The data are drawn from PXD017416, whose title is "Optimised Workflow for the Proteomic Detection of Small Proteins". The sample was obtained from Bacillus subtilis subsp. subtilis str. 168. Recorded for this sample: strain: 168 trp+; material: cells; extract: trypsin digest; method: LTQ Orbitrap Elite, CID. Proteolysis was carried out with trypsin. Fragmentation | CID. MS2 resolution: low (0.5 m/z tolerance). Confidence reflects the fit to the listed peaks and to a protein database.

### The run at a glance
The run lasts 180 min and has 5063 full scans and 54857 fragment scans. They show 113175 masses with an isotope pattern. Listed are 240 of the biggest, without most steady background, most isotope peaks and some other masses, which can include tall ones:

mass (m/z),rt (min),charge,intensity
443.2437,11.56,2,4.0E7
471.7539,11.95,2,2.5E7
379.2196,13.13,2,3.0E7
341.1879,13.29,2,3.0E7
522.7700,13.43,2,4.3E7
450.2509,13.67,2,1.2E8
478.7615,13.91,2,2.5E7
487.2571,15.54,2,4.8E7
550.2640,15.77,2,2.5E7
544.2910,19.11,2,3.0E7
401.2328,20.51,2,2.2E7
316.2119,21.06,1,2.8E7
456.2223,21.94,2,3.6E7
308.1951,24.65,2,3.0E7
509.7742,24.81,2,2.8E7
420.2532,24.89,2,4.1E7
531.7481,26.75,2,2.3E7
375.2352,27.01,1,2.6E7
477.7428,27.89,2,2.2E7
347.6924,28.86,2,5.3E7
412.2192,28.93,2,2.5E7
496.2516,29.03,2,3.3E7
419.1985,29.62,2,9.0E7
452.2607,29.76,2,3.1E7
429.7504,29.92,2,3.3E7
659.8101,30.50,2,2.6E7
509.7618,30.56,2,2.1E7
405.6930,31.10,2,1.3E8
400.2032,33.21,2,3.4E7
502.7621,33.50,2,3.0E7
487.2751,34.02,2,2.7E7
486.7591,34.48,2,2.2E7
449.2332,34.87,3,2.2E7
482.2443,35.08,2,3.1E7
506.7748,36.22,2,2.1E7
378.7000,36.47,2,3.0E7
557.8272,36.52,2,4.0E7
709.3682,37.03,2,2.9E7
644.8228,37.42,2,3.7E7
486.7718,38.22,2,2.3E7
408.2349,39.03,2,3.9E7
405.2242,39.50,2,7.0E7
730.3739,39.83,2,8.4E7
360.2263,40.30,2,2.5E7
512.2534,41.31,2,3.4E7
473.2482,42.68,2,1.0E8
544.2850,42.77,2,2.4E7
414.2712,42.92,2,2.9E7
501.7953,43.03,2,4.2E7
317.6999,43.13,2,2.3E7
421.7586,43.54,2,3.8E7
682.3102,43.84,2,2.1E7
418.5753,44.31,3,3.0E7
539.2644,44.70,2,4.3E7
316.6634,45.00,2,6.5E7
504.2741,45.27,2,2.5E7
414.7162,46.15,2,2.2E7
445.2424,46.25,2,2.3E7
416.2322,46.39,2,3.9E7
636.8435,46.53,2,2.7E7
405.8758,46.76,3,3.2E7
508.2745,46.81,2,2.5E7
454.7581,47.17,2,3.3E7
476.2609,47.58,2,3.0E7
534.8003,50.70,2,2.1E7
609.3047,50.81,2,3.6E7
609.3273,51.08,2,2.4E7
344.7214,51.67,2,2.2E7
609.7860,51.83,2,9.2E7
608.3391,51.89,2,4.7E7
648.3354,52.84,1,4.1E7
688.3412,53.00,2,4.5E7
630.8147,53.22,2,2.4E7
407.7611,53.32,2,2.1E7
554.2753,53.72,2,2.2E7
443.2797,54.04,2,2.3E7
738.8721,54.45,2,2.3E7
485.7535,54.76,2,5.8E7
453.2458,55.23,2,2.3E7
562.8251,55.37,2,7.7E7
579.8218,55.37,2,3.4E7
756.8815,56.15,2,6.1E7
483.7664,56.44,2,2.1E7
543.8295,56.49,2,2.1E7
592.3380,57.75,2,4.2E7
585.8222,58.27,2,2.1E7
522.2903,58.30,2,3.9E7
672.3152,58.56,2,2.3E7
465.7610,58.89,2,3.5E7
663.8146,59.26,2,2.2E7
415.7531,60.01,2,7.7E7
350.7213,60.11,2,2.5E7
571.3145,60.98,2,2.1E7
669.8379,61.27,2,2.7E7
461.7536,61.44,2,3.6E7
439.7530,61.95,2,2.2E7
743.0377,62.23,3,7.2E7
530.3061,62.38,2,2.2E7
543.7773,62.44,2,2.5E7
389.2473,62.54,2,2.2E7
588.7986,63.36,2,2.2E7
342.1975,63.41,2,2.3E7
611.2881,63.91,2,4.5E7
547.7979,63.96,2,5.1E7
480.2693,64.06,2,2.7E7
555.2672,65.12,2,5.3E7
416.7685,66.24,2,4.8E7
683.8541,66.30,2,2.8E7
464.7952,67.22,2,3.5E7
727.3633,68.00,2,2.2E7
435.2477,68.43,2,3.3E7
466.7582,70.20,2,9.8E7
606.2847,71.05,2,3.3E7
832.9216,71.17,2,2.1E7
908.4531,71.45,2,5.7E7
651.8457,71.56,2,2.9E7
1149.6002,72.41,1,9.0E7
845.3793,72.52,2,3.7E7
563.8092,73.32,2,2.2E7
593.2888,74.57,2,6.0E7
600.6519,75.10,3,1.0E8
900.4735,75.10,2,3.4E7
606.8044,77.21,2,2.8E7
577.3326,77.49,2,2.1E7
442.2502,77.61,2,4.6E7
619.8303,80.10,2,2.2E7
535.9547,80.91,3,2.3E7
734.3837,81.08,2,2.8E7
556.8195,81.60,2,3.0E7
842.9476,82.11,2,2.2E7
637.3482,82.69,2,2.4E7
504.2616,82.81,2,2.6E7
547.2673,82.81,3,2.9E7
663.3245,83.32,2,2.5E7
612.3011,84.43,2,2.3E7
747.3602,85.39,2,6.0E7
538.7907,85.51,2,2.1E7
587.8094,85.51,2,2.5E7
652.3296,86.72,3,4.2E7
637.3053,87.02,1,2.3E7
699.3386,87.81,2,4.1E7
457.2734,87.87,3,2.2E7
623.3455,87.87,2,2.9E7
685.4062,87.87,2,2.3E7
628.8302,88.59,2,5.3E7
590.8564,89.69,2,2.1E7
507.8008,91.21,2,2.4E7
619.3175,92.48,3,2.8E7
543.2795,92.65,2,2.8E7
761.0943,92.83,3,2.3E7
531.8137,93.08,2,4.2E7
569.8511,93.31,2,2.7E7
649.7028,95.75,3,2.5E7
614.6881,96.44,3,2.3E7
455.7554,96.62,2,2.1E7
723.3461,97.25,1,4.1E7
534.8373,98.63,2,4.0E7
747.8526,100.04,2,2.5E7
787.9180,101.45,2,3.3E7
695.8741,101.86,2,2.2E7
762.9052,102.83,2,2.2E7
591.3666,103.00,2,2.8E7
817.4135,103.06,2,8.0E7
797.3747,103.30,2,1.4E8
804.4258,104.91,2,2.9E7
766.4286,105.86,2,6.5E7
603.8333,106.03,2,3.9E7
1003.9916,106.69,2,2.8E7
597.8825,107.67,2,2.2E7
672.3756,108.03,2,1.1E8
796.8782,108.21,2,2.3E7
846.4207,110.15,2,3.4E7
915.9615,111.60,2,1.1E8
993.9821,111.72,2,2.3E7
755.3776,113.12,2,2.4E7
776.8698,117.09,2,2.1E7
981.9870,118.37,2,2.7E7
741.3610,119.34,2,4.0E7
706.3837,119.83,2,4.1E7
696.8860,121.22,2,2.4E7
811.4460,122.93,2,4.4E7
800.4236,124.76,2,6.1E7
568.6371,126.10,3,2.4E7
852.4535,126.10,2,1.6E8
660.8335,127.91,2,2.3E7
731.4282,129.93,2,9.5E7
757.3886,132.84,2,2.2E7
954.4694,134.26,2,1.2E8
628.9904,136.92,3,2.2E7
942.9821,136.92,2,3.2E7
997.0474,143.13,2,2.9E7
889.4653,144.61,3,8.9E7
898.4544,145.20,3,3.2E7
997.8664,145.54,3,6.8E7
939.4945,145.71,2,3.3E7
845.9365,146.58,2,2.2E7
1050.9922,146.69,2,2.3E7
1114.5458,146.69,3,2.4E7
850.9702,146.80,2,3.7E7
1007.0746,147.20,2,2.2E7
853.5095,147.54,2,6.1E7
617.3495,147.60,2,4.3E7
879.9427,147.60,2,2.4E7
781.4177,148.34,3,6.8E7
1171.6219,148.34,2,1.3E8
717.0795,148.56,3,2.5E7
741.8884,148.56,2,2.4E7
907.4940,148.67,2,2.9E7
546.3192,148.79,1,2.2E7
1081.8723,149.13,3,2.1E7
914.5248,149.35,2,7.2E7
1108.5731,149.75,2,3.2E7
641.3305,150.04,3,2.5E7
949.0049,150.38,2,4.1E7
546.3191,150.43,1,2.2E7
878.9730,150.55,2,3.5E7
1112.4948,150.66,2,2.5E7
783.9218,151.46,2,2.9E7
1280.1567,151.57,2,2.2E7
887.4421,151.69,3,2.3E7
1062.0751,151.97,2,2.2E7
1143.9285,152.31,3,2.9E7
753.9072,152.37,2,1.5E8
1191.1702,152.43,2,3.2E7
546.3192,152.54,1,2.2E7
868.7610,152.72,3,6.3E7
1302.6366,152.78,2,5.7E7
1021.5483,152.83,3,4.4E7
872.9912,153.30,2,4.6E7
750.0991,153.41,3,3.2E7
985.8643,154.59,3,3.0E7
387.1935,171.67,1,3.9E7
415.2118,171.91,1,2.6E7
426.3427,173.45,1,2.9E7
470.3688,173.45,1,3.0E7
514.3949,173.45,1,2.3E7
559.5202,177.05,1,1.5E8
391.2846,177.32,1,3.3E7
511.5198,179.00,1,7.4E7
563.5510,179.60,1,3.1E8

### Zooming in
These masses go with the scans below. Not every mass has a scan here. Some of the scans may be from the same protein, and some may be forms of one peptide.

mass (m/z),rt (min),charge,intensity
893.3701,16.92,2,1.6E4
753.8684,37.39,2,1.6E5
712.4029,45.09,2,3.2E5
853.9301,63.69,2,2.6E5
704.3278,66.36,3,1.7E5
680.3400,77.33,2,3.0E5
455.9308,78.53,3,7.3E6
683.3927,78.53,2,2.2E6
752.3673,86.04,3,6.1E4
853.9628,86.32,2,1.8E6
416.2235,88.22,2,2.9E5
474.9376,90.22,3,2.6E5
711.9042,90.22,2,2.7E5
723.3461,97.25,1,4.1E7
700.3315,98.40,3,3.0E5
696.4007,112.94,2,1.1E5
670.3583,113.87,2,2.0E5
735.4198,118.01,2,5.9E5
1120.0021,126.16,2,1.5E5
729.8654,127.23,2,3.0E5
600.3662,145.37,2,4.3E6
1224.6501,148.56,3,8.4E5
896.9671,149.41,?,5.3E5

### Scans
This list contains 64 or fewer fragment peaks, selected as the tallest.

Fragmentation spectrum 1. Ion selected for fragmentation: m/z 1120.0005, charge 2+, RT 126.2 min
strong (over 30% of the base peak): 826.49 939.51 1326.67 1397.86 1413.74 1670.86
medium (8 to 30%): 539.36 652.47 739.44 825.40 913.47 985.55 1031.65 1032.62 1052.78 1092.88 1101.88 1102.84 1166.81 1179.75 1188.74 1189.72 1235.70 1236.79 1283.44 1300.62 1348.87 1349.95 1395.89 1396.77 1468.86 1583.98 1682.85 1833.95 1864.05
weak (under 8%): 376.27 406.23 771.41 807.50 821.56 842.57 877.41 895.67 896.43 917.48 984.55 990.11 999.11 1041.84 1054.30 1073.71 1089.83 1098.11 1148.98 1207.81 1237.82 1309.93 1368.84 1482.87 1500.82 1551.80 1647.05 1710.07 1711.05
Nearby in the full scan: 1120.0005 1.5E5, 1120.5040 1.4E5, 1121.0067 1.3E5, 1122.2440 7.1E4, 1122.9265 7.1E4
Assignments: -
Leading candidate: no peptide assigned

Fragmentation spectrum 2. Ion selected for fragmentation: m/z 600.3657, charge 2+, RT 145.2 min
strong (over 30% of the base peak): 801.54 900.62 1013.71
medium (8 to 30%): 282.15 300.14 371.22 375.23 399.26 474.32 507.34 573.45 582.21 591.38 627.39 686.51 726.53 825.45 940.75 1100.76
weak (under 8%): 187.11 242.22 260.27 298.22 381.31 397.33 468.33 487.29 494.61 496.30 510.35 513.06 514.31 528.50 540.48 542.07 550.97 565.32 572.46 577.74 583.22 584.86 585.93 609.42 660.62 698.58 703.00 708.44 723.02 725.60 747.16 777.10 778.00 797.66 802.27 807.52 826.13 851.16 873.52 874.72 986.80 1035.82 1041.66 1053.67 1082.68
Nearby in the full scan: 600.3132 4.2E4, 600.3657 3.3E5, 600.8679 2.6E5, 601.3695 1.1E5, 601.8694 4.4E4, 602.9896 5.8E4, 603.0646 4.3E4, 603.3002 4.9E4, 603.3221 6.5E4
Assignments: y2 at 260.27, b3-H2O at 282.15, b3 at 300.14, a4 at 371.22, b4 at 399.26, y10-H2O 2+ at 542.07, y10 2+ at 550.97, precursor-H2O 2+ at 591.38, y6-H2O at 726.53, y7 at 801.54, y8 at 900.62, b9 at 940.75, b10 at 1053.67, y10 at 1100.76
Leading candidate: VISVGLEEIIK
ID confidence: 20%
Other candidates: VIVSGLEEIIK 10%
The order of two neighbouring residues is in doubt.

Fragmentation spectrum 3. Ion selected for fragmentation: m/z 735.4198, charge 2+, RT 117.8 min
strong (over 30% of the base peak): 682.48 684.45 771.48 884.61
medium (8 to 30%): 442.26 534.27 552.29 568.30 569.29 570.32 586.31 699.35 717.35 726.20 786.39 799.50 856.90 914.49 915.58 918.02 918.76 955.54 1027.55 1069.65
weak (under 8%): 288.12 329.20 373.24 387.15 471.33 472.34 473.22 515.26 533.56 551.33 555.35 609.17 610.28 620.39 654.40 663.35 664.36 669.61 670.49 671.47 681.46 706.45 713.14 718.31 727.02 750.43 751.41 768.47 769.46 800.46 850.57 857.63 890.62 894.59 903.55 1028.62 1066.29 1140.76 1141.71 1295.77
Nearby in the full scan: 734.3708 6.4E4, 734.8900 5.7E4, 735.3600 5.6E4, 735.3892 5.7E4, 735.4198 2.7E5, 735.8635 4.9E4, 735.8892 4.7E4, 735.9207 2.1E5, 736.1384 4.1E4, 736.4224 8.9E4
Assignments: a4 at 373.24, b5 at 515.26, b6-H2O at 568.30, b6-NH3 at 569.29, b6 at 586.31, b7-H2O at 681.46, b7-NH3 at 682.48, y6 at 684.45, b7 at 699.35, precursor-H2O 2+ at 726.20, b8-H2O at 768.47, b8-NH3 at 769.46, y7 at 771.48, b8 at 786.39, y8 at 884.61, y9 at 955.54, y10 at 1069.65
Leading candidate: SSLLNAISPELGLR
ID confidence: 99%

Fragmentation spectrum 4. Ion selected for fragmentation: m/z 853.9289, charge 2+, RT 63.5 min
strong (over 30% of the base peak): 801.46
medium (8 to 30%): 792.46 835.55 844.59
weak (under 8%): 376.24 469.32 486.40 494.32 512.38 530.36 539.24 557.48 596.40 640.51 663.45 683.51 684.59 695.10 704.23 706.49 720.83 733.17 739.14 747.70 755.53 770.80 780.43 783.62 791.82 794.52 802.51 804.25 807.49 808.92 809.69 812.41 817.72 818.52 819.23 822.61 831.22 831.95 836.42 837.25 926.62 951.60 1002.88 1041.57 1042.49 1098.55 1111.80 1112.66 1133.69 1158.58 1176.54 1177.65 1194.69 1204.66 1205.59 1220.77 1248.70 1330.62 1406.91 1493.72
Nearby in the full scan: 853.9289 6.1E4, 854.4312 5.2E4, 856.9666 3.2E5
Assignments: -
Leading candidate: none found

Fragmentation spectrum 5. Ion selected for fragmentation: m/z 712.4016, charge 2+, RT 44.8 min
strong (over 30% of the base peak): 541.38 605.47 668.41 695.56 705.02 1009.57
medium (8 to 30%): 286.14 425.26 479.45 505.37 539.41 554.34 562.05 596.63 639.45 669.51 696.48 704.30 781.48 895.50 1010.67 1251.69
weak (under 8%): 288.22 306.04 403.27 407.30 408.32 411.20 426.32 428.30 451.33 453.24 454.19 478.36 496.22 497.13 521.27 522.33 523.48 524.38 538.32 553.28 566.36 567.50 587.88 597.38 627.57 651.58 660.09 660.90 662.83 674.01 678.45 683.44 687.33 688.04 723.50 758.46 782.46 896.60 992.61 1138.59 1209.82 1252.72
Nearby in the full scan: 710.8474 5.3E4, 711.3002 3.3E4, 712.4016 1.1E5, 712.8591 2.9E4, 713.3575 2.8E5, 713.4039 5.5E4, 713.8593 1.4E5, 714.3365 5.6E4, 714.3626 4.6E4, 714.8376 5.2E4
Assignments: -
Leading candidate: no reliable match

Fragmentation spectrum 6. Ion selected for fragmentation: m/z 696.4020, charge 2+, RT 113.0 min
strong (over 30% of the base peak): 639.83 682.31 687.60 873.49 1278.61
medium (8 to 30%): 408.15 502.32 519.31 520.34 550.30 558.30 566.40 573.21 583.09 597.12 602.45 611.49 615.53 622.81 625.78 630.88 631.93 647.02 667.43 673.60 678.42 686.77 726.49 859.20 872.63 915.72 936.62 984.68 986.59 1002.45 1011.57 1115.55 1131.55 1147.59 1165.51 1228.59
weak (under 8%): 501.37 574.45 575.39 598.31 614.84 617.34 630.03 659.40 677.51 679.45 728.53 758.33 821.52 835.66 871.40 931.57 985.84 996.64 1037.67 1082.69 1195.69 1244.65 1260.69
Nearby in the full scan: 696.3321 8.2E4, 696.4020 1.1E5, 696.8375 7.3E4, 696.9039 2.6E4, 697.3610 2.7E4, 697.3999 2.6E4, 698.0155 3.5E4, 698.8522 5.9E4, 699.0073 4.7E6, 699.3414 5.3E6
Assignments: -
Leading candidate: not identified

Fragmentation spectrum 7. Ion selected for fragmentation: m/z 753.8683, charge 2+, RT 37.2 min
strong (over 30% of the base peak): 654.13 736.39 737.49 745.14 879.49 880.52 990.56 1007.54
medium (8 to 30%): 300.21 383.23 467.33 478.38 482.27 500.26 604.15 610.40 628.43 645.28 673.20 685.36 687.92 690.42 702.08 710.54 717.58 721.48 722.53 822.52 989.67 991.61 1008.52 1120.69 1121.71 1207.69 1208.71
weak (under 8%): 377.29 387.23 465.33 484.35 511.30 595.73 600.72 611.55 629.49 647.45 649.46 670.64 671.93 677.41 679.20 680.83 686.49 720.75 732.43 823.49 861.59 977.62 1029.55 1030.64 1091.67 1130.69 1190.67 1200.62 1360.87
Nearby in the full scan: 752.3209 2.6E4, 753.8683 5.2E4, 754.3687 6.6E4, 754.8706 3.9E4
Assignments: b3 at 300.21, y3 at 377.29, b4 at 387.23, y4 at 478.38, b5-H2O at 482.27, b5 at 500.26, b6-H2O at 610.40, b6 at 628.43, b6 isotope at 629.49, y12 2+ at 654.13, b7 at 685.36, y6 at 721.48, precursor-H2O 2+ at 745.14, y7 at 822.52, y7 isotope at 823.49, y8-H2O at 861.59, y8 at 879.49, y8 isotope at 880.52, y9-NH3 at 990.56, y9-NH3 isotope at 991.61, y9 at 1007.54, y9 isotope at 1008.52, b10 at 1029.55, b10 isotope at 1030.64, y10 at 1120.69, y10 isotope at 1121.71, b11 at 1130.69, y11-NH3 at 1190.67, y11 at 1207.69, y11 isotope at 1208.71
Leading candidate: AEVSLQGTDQTTEK
ID confidence: 99%

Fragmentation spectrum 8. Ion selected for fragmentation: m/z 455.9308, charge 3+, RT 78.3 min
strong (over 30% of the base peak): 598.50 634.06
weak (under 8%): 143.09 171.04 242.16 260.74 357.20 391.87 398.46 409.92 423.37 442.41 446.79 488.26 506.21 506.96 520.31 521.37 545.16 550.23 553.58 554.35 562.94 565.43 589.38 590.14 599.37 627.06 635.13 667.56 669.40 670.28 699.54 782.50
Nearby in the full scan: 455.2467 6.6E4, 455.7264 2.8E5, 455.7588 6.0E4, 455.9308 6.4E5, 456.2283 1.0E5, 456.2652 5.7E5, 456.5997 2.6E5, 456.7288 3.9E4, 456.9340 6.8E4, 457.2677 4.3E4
Assignments: b2 at 171.04, b3 at 242.16, y3 at 423.37, y7-H2O 2+ at 446.79, y8 2+ at 506.21, y4 at 520.31, y4 isotope at 521.37, y9 2+ at 562.94, y10-H2O 2+ at 589.38, y10 2+ at 598.50, y11 2+ at 634.06
Leading candidate: VAALTDKFPLYK
ID confidence: 99%

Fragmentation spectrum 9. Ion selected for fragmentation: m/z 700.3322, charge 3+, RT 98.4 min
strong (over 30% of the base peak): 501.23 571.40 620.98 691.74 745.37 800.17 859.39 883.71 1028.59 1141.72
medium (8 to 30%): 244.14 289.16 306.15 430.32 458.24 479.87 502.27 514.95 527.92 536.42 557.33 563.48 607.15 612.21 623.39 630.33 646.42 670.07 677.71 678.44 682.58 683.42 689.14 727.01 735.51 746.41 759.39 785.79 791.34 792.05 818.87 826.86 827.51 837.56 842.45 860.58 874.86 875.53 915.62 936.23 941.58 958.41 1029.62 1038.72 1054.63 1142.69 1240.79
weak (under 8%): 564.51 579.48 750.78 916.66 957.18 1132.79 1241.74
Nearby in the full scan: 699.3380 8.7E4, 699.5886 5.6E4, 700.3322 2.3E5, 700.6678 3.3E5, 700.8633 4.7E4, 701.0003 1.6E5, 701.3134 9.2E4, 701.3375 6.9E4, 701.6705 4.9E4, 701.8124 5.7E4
Assignments: y2 at 289.16, a2 at 306.15, y7 2+ at 430.32, y8 2+ or y12 3+ at 479.87, y4 at 501.23, y4 isotope at 502.27, b8 2+ at 514.95, y9 2+ at 536.42, b9 2+ at 571.40, b10 2+ at 620.98, y5 at 630.33, b12 2+ at 735.51, y6 at 745.37, y6 isotope at 746.41, b13 2+ at 800.17, y14 2+ at 826.86, y7 at 859.39, y7 isotope at 860.58, y15 2+ at 883.71, y16 2+ at 957.18, y8 at 958.41, b8 at 1028.59, b8 isotope at 1029.62, b9 at 1141.72, b9 isotope at 1142.69, b10 at 1240.79, b10 isotope at 1241.74
Leading candidate: WFLSEHEVLVNDEPDNR
ID confidence: 99%

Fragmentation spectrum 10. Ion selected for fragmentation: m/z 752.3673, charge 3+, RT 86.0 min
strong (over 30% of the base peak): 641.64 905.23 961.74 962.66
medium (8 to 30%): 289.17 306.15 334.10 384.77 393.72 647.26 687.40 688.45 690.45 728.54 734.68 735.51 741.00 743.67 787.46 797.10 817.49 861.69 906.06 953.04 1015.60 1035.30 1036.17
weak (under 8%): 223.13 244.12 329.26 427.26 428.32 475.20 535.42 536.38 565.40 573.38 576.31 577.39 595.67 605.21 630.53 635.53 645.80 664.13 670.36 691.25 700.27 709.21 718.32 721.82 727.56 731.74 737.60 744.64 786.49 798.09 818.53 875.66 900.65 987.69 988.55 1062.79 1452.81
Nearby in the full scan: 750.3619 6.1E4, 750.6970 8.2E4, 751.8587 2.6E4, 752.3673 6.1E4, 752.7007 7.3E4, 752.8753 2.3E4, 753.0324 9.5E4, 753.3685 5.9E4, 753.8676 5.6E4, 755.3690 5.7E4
Against scan 9, the neutral mass is about 156.11 Da heavier. Shifted by that mass, divided by the ion's charge: scan 9's y5 to 786.49 (y6 here), y7 to 1015.60 (y8 here), y14 2+ to 905.23 (y15 2+ here), y15 2+ to 961.74 (y16 2+ here), y16 2+ to 1035.30 (y17 2+ here).
Assignments: y3 2+ at 223.13, a2 at 306.15, y5 2+ at 329.26, b2 at 334.10, y6 2+ at 393.72, y3-H2O at 427.26, y3-NH3 at 428.32, y16 3+ at 641.64, y11 2+ at 664.13, y17 3+ at 690.45, y12 2+ at 728.54, y6 at 786.49, y13 2+ at 797.10, y14 2+ at 861.69, y15 2+ at 905.23, y16 2+ at 961.74, y8 at 1015.60, y17 2+ at 1035.30
Leading candidate: WFLSEHEVLVNDEPDNRR
ID confidence: 99%

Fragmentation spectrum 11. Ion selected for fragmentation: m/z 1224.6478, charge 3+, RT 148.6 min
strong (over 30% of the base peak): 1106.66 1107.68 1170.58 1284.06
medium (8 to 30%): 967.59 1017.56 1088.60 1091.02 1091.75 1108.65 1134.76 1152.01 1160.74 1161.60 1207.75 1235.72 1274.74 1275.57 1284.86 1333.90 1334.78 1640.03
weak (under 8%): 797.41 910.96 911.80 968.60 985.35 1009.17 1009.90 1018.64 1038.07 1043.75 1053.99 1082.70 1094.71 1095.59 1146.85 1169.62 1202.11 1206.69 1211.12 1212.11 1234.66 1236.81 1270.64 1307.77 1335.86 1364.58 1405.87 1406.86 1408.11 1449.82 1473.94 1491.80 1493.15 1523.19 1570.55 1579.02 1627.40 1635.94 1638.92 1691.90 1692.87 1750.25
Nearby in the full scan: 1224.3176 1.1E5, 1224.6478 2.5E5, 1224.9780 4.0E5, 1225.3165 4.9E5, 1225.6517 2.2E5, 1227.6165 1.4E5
Assignments: b16 2+ at 910.96, b17 2+ at 967.59, y10-H2O at 1088.60, b19 2+ at 1091.02, y10 at 1106.66, y10 isotope at 1107.68, b21-H2O 2+ at 1160.74, b21 2+ at 1169.62, y11 at 1234.66, y12 at 1333.90, y14 at 1491.80, y15 at 1638.92
Leading candidate: TNELIRPPIC[+57.0215]NVDQAVLVFSAVQPSFSTALLDR isolated at M+1
ID confidence: 30%
Other candidates: TN[+0.9840]ELIRPPIC[+57.0215]NVDQAVLVFSAVQPSFSTALLDR 30%; TNELIRPPIC[+57.0215]N[+0.9840]VDQAVLVFSAVQPSFSTALLDR 15%; TNELIRPPIC[+57.0215]NVDQ[+0.9840]AVLVFSAVQPSFSTALLDR 10%

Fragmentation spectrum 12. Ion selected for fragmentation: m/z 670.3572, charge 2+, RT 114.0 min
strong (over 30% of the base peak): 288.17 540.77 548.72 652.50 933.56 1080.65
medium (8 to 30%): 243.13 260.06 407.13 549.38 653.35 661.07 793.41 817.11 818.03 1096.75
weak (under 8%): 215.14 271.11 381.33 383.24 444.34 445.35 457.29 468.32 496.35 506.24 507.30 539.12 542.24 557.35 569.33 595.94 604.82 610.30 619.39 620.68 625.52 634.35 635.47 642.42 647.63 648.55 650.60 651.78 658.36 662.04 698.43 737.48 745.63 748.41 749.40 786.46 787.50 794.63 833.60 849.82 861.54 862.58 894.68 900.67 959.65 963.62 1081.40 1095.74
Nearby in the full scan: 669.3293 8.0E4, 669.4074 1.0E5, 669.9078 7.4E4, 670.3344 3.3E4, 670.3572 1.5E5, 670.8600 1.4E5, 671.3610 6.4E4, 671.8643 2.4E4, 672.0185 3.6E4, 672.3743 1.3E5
Assignments: b2-NH3 at 243.13, b2 at 260.06, y3 at 381.33, b3 at 407.13, y10 2+ at 540.77, y11 2+ at 604.82, y7 at 737.48, y9 at 933.56, b9 at 959.65, y10 at 1080.65
Leading candidate: MQFPVSGLVSFK
ID confidence: 98%

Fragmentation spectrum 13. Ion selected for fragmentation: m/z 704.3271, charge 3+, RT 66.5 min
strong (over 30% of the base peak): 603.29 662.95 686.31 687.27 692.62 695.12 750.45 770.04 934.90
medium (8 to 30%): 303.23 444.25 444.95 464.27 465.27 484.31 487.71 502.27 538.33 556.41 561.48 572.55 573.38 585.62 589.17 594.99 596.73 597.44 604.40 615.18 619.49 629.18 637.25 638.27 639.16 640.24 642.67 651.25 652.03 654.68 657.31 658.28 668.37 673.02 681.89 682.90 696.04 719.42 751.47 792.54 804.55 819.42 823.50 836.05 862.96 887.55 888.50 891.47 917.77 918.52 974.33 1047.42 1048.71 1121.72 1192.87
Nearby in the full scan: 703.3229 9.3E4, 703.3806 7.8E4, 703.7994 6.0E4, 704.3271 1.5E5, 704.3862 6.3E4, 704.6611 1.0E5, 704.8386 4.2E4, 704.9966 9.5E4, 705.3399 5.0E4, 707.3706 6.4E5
Assignments: b6 at 573.38, b12-H2O 2+ or y16 3+ at 594.99, y10 2+ at 619.49, b7-NH3 at 657.31, b7-NH3 isotope at 658.28, y11 2+ at 662.95, y12 2+ at 719.42, y13 2+ at 770.04, y14 2+ at 819.42, b16-H2O 2+ at 836.05, y15 2+ at 862.96, y16 2+ at 891.47, b17 2+ at 918.52, y17 2+ at 934.90
Leading candidate: QNSGSVTISGFQHDTEFEK
ID confidence: 99%

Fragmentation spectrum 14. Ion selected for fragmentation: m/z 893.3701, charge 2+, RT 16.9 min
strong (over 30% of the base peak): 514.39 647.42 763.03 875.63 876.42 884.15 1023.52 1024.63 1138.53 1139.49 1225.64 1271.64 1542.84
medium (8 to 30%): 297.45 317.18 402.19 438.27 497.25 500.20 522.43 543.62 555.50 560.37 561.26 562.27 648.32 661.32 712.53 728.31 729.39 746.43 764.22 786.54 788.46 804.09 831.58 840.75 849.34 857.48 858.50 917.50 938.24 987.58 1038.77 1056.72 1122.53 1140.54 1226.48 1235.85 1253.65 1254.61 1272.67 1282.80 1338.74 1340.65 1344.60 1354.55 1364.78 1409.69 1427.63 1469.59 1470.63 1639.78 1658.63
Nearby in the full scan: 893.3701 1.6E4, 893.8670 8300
Assignments: y3 at 317.18, y6 at 560.37, b5 at 561.26, b5 isotope at 562.27, y7 at 647.42, b6 at 648.32, b7-NH3 at 746.43, y16-H2O 2+ at 763.03, y9 at 849.34, precursor-H2O 2+ at 884.15, y11 at 1023.52, y11 isotope at 1024.63, y12 at 1138.53, b11 at 1139.49, b11 isotope at 1140.54, y13 at 1225.64, y14 at 1340.65, b14 at 1354.55, y15 at 1427.63, b15 at 1469.59, b15 isotope at 1470.63, y16 at 1542.84
Leading candidate: KDDSDSDSSSDSAGDGLK
ID confidence: 99%

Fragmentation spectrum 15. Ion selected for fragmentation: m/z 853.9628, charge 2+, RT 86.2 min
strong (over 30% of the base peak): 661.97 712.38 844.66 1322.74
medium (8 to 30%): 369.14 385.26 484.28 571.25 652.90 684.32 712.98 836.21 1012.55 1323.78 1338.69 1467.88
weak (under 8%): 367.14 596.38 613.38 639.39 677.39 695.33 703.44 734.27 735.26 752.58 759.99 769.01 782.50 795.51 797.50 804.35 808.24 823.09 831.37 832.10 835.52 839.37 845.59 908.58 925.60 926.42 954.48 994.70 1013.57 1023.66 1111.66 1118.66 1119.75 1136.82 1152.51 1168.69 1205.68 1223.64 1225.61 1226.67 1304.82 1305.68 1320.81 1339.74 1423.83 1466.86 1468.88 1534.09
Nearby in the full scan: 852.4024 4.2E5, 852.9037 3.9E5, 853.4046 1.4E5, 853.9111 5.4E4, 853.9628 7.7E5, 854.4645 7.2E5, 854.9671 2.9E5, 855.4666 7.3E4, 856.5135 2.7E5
Assignments: -
Leading candidate: not identified

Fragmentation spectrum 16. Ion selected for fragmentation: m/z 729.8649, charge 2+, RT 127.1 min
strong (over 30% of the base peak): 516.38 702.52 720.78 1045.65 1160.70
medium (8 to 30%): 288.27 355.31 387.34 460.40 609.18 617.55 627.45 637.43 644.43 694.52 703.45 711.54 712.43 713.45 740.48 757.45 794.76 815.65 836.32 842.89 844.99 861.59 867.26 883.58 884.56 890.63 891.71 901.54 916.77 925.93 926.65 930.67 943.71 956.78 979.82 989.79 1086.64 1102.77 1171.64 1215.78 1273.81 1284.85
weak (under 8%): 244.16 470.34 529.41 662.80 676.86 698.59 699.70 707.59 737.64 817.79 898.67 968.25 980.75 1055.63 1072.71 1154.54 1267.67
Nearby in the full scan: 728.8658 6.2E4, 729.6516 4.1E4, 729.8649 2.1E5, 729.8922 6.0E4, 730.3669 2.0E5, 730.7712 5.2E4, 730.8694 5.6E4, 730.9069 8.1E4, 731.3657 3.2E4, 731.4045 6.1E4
Assignments: y2 at 288.27, y3 at 387.34, y4 at 516.38, b5 at 529.41, b6-NH3 at 627.45, y10 2+ at 637.43, b6 at 644.43, y11 2+ at 694.52, y5 at 702.52, y5 isotope at 703.45, precursor-H2O 2+ at 720.78, b7-NH3 at 740.48, b7 at 757.45, y6 at 815.65, y7 at 930.67, y8 at 1045.65, b9-NH3 at 1055.63, b9 at 1072.71, b10-NH3 at 1154.54, y9 at 1160.70, b10 at 1171.64, b11-NH3 at 1267.67, y10 at 1273.81, b11 at 1284.85
Leading candidate: ANLDDDIWEVIR
ID confidence: 99%

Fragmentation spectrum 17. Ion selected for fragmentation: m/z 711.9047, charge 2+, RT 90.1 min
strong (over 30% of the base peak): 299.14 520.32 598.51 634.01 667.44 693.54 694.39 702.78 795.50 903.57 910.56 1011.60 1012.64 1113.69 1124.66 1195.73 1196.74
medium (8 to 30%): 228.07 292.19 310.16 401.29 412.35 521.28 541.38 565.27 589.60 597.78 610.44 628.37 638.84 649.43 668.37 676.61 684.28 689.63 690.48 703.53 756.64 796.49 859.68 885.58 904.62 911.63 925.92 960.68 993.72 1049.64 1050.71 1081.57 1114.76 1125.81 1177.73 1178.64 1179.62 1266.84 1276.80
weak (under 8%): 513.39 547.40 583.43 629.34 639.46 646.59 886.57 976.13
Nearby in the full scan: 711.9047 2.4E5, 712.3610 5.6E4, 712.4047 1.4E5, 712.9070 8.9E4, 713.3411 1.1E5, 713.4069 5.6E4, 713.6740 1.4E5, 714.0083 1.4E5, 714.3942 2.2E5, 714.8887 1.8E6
Compared with scan 8, this peptide measures about 57.02 Da heavier. The peaks in common include that scan's y4, y10 2+ and y11 2+. Shifted by that mass: that scan's b2 to 228.07, b3 to 299.14.
Assignments: b2 at 228.07, y2-H2O at 292.19, b3 at 299.14, y2 at 310.16, b4 at 412.35, b5 at 513.39, y4 at 520.32, y4 isotope at 521.28, y10 2+ at 598.51, b6-H2O at 610.44, b6 at 628.37, b6 isotope at 629.34, y11 2+ at 634.01, y5-H2O at 649.43, y5 at 667.44, y5 isotope at 668.37, precursor-H2O 2+ at 702.78, y6 at 795.50, y6 isotope at 796.49, b8-H2O at 885.58, b8 at 903.57, b8 isotope at 904.62, y7 at 910.56, y7 isotope at 911.63, y8 at 1011.60, y8 isotope at 1012.64, b10 at 1113.69, b10 isotope at 1114.76, y9 at 1124.66, y9 isotope at 1125.81, y10-H2O at 1177.73, y10-NH3 at 1178.64, y10-NH3 isotope at 1179.62, y10 at 1195.73, y10 isotope at 1196.74, y11 at 1266.84, b11 at 1276.80
Leading candidate: [+57.0215]-VAALTDKFPLYK
ID confidence: 85%

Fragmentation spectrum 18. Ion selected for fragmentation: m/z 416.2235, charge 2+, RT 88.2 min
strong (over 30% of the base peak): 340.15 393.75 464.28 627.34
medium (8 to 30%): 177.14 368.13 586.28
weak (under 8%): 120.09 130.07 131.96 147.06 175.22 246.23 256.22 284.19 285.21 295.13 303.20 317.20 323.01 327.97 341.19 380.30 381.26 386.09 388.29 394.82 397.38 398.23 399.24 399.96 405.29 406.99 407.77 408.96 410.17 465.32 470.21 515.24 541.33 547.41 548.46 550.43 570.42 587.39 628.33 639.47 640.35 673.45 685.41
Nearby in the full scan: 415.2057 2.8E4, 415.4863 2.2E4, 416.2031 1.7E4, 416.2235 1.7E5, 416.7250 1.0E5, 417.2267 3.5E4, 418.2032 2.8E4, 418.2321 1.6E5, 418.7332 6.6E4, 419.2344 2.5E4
Assignments: y1-NH3 at 130.07, y1 at 147.06, y2 at 246.23, y3 at 317.20, b4 at 515.24, b5 at 586.28
Leading candidate: EPKC[+57.0215]AVK
ID confidence: 40%

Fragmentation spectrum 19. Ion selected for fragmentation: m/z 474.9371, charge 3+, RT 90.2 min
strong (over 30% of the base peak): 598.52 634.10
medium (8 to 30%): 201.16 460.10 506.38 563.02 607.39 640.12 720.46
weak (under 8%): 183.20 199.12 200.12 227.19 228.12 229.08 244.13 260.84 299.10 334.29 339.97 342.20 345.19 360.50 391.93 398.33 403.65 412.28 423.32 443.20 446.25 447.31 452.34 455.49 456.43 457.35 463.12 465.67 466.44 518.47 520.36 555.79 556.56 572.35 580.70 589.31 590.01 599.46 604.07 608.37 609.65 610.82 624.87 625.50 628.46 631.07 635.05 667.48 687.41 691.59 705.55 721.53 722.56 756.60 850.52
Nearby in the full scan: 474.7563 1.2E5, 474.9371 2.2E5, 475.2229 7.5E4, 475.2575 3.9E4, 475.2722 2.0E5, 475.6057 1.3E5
The same neutral mass as scan 17, at another charge and at about the same time. Recurring here: scan 17's b2, y4, y5, y10 2+ and y11 2+.
Assignments: a2 at 200.12, b2 at 228.12, y5 2+ at 334.29, y6 2+ at 398.33, b8 2+ at 452.34, y8 2+ at 506.38, y4 at 520.36, y9 2+ at 563.02, y10 2+ at 598.52, y11 2+ at 634.10, y5 at 667.48, b7 at 756.60
Leading candidate: [+57.0215]-VAALTDKFPLYK
ID confidence: 85%

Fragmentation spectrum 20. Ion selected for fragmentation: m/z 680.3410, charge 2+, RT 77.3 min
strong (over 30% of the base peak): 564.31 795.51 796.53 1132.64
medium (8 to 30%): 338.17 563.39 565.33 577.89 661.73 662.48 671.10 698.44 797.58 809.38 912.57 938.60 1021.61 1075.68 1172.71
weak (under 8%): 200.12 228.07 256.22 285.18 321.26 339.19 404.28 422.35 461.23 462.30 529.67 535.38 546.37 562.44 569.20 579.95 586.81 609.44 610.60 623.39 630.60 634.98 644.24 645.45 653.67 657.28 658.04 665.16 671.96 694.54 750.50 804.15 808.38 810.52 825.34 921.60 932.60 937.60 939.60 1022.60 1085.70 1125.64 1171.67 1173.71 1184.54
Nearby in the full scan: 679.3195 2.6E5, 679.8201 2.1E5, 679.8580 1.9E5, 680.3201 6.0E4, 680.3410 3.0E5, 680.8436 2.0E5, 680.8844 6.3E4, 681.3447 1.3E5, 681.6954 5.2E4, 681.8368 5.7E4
Assignments: b3 at 285.18, y3 at 321.26, y4-H2O at 404.28, y4 at 422.35, b5-NH3 at 546.37, b5 at 563.39, b6-NH3 at 645.45, b6 at 662.48, y6 at 698.44, y7 at 797.58, b7-NH3 at 808.38, y8 at 912.57, b8-NH3 at 921.60, b8 at 938.60, b8 isotope at 939.60, b9-H2O at 1021.61, y9 at 1075.68, y10 at 1132.64
Leading candidate: NIGYDVYLTSSK
ID confidence: 99%

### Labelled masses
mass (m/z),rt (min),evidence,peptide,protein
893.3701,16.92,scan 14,KDDSDSDSSSDSAGDGLK,yrrS
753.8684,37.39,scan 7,AEVSLQGTDQTTEK,ydbJ
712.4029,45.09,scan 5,unlabelled,-
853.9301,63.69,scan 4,unlabelled,-
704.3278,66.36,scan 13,QNSGSVTISGFQHDTEFEK,ydbJ
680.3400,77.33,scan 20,NIGYDVYLTSSK,rsgA
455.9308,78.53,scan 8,VAALTDKFPLYK,glyA
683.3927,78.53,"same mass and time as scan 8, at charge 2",VAALTDKFPLYK,glyA
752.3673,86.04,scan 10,WFLSEHEVLVNDEPDNRR,rlbA
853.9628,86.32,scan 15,unlabelled,-
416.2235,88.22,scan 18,EPKC[+57.0215]AVK (only a guess),"rsgA, if the peptide is right"
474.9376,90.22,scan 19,[+57.0215]-VAALTDKFPLYK,glyA
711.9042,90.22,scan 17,[+57.0215]-VAALTDKFPLYK,glyA
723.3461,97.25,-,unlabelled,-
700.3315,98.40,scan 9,WFLSEHEVLVNDEPDNR,rlbA
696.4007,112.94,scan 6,unlabelled,-
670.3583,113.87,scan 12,MQFPVSGLVSFK,treR
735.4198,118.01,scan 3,SSLLNAISPELGLR,rsgA
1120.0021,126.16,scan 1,unlabelled,-
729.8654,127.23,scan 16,ANLDDDIWEVIR,treR
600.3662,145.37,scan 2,VISVGLEEIIK (only a guess),-
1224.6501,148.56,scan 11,TNELIRPPIC[+57.0215]NVDQAVLVFSAVQPSFSTALLDR isolated at M+1 (modification uncertain),rsgA
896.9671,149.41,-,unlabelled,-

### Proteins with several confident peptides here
- Scans 3, 11 and 20: 3 peptides of Small ribosomal subunit biogenesis GTPase RsgA (rsgA, O34530). These scans cover residues 67-99, 139-150 and 178-191 of its 298 residues. Scan 18 may belong here too.
- Scans 7 and 13: 2 peptides of Uncharacterized ABC transporter ATP-binding protein YdbJ (ydbJ, P96605). These scans cover residues 57-75 and 214-227 of its 308 residues.
- Scans 9 and 10: 2 peptides of Probable ribosome maturation protein RlbA (rlbA, P05650). These scans cover residues 32-49 of its 71 residues.
- Scans 12 and 16: 2 peptides of HTH-type transcriptional regulator TreR (treR, P39796). These scans cover residues 74-85 and 117-128 of its 238 residues.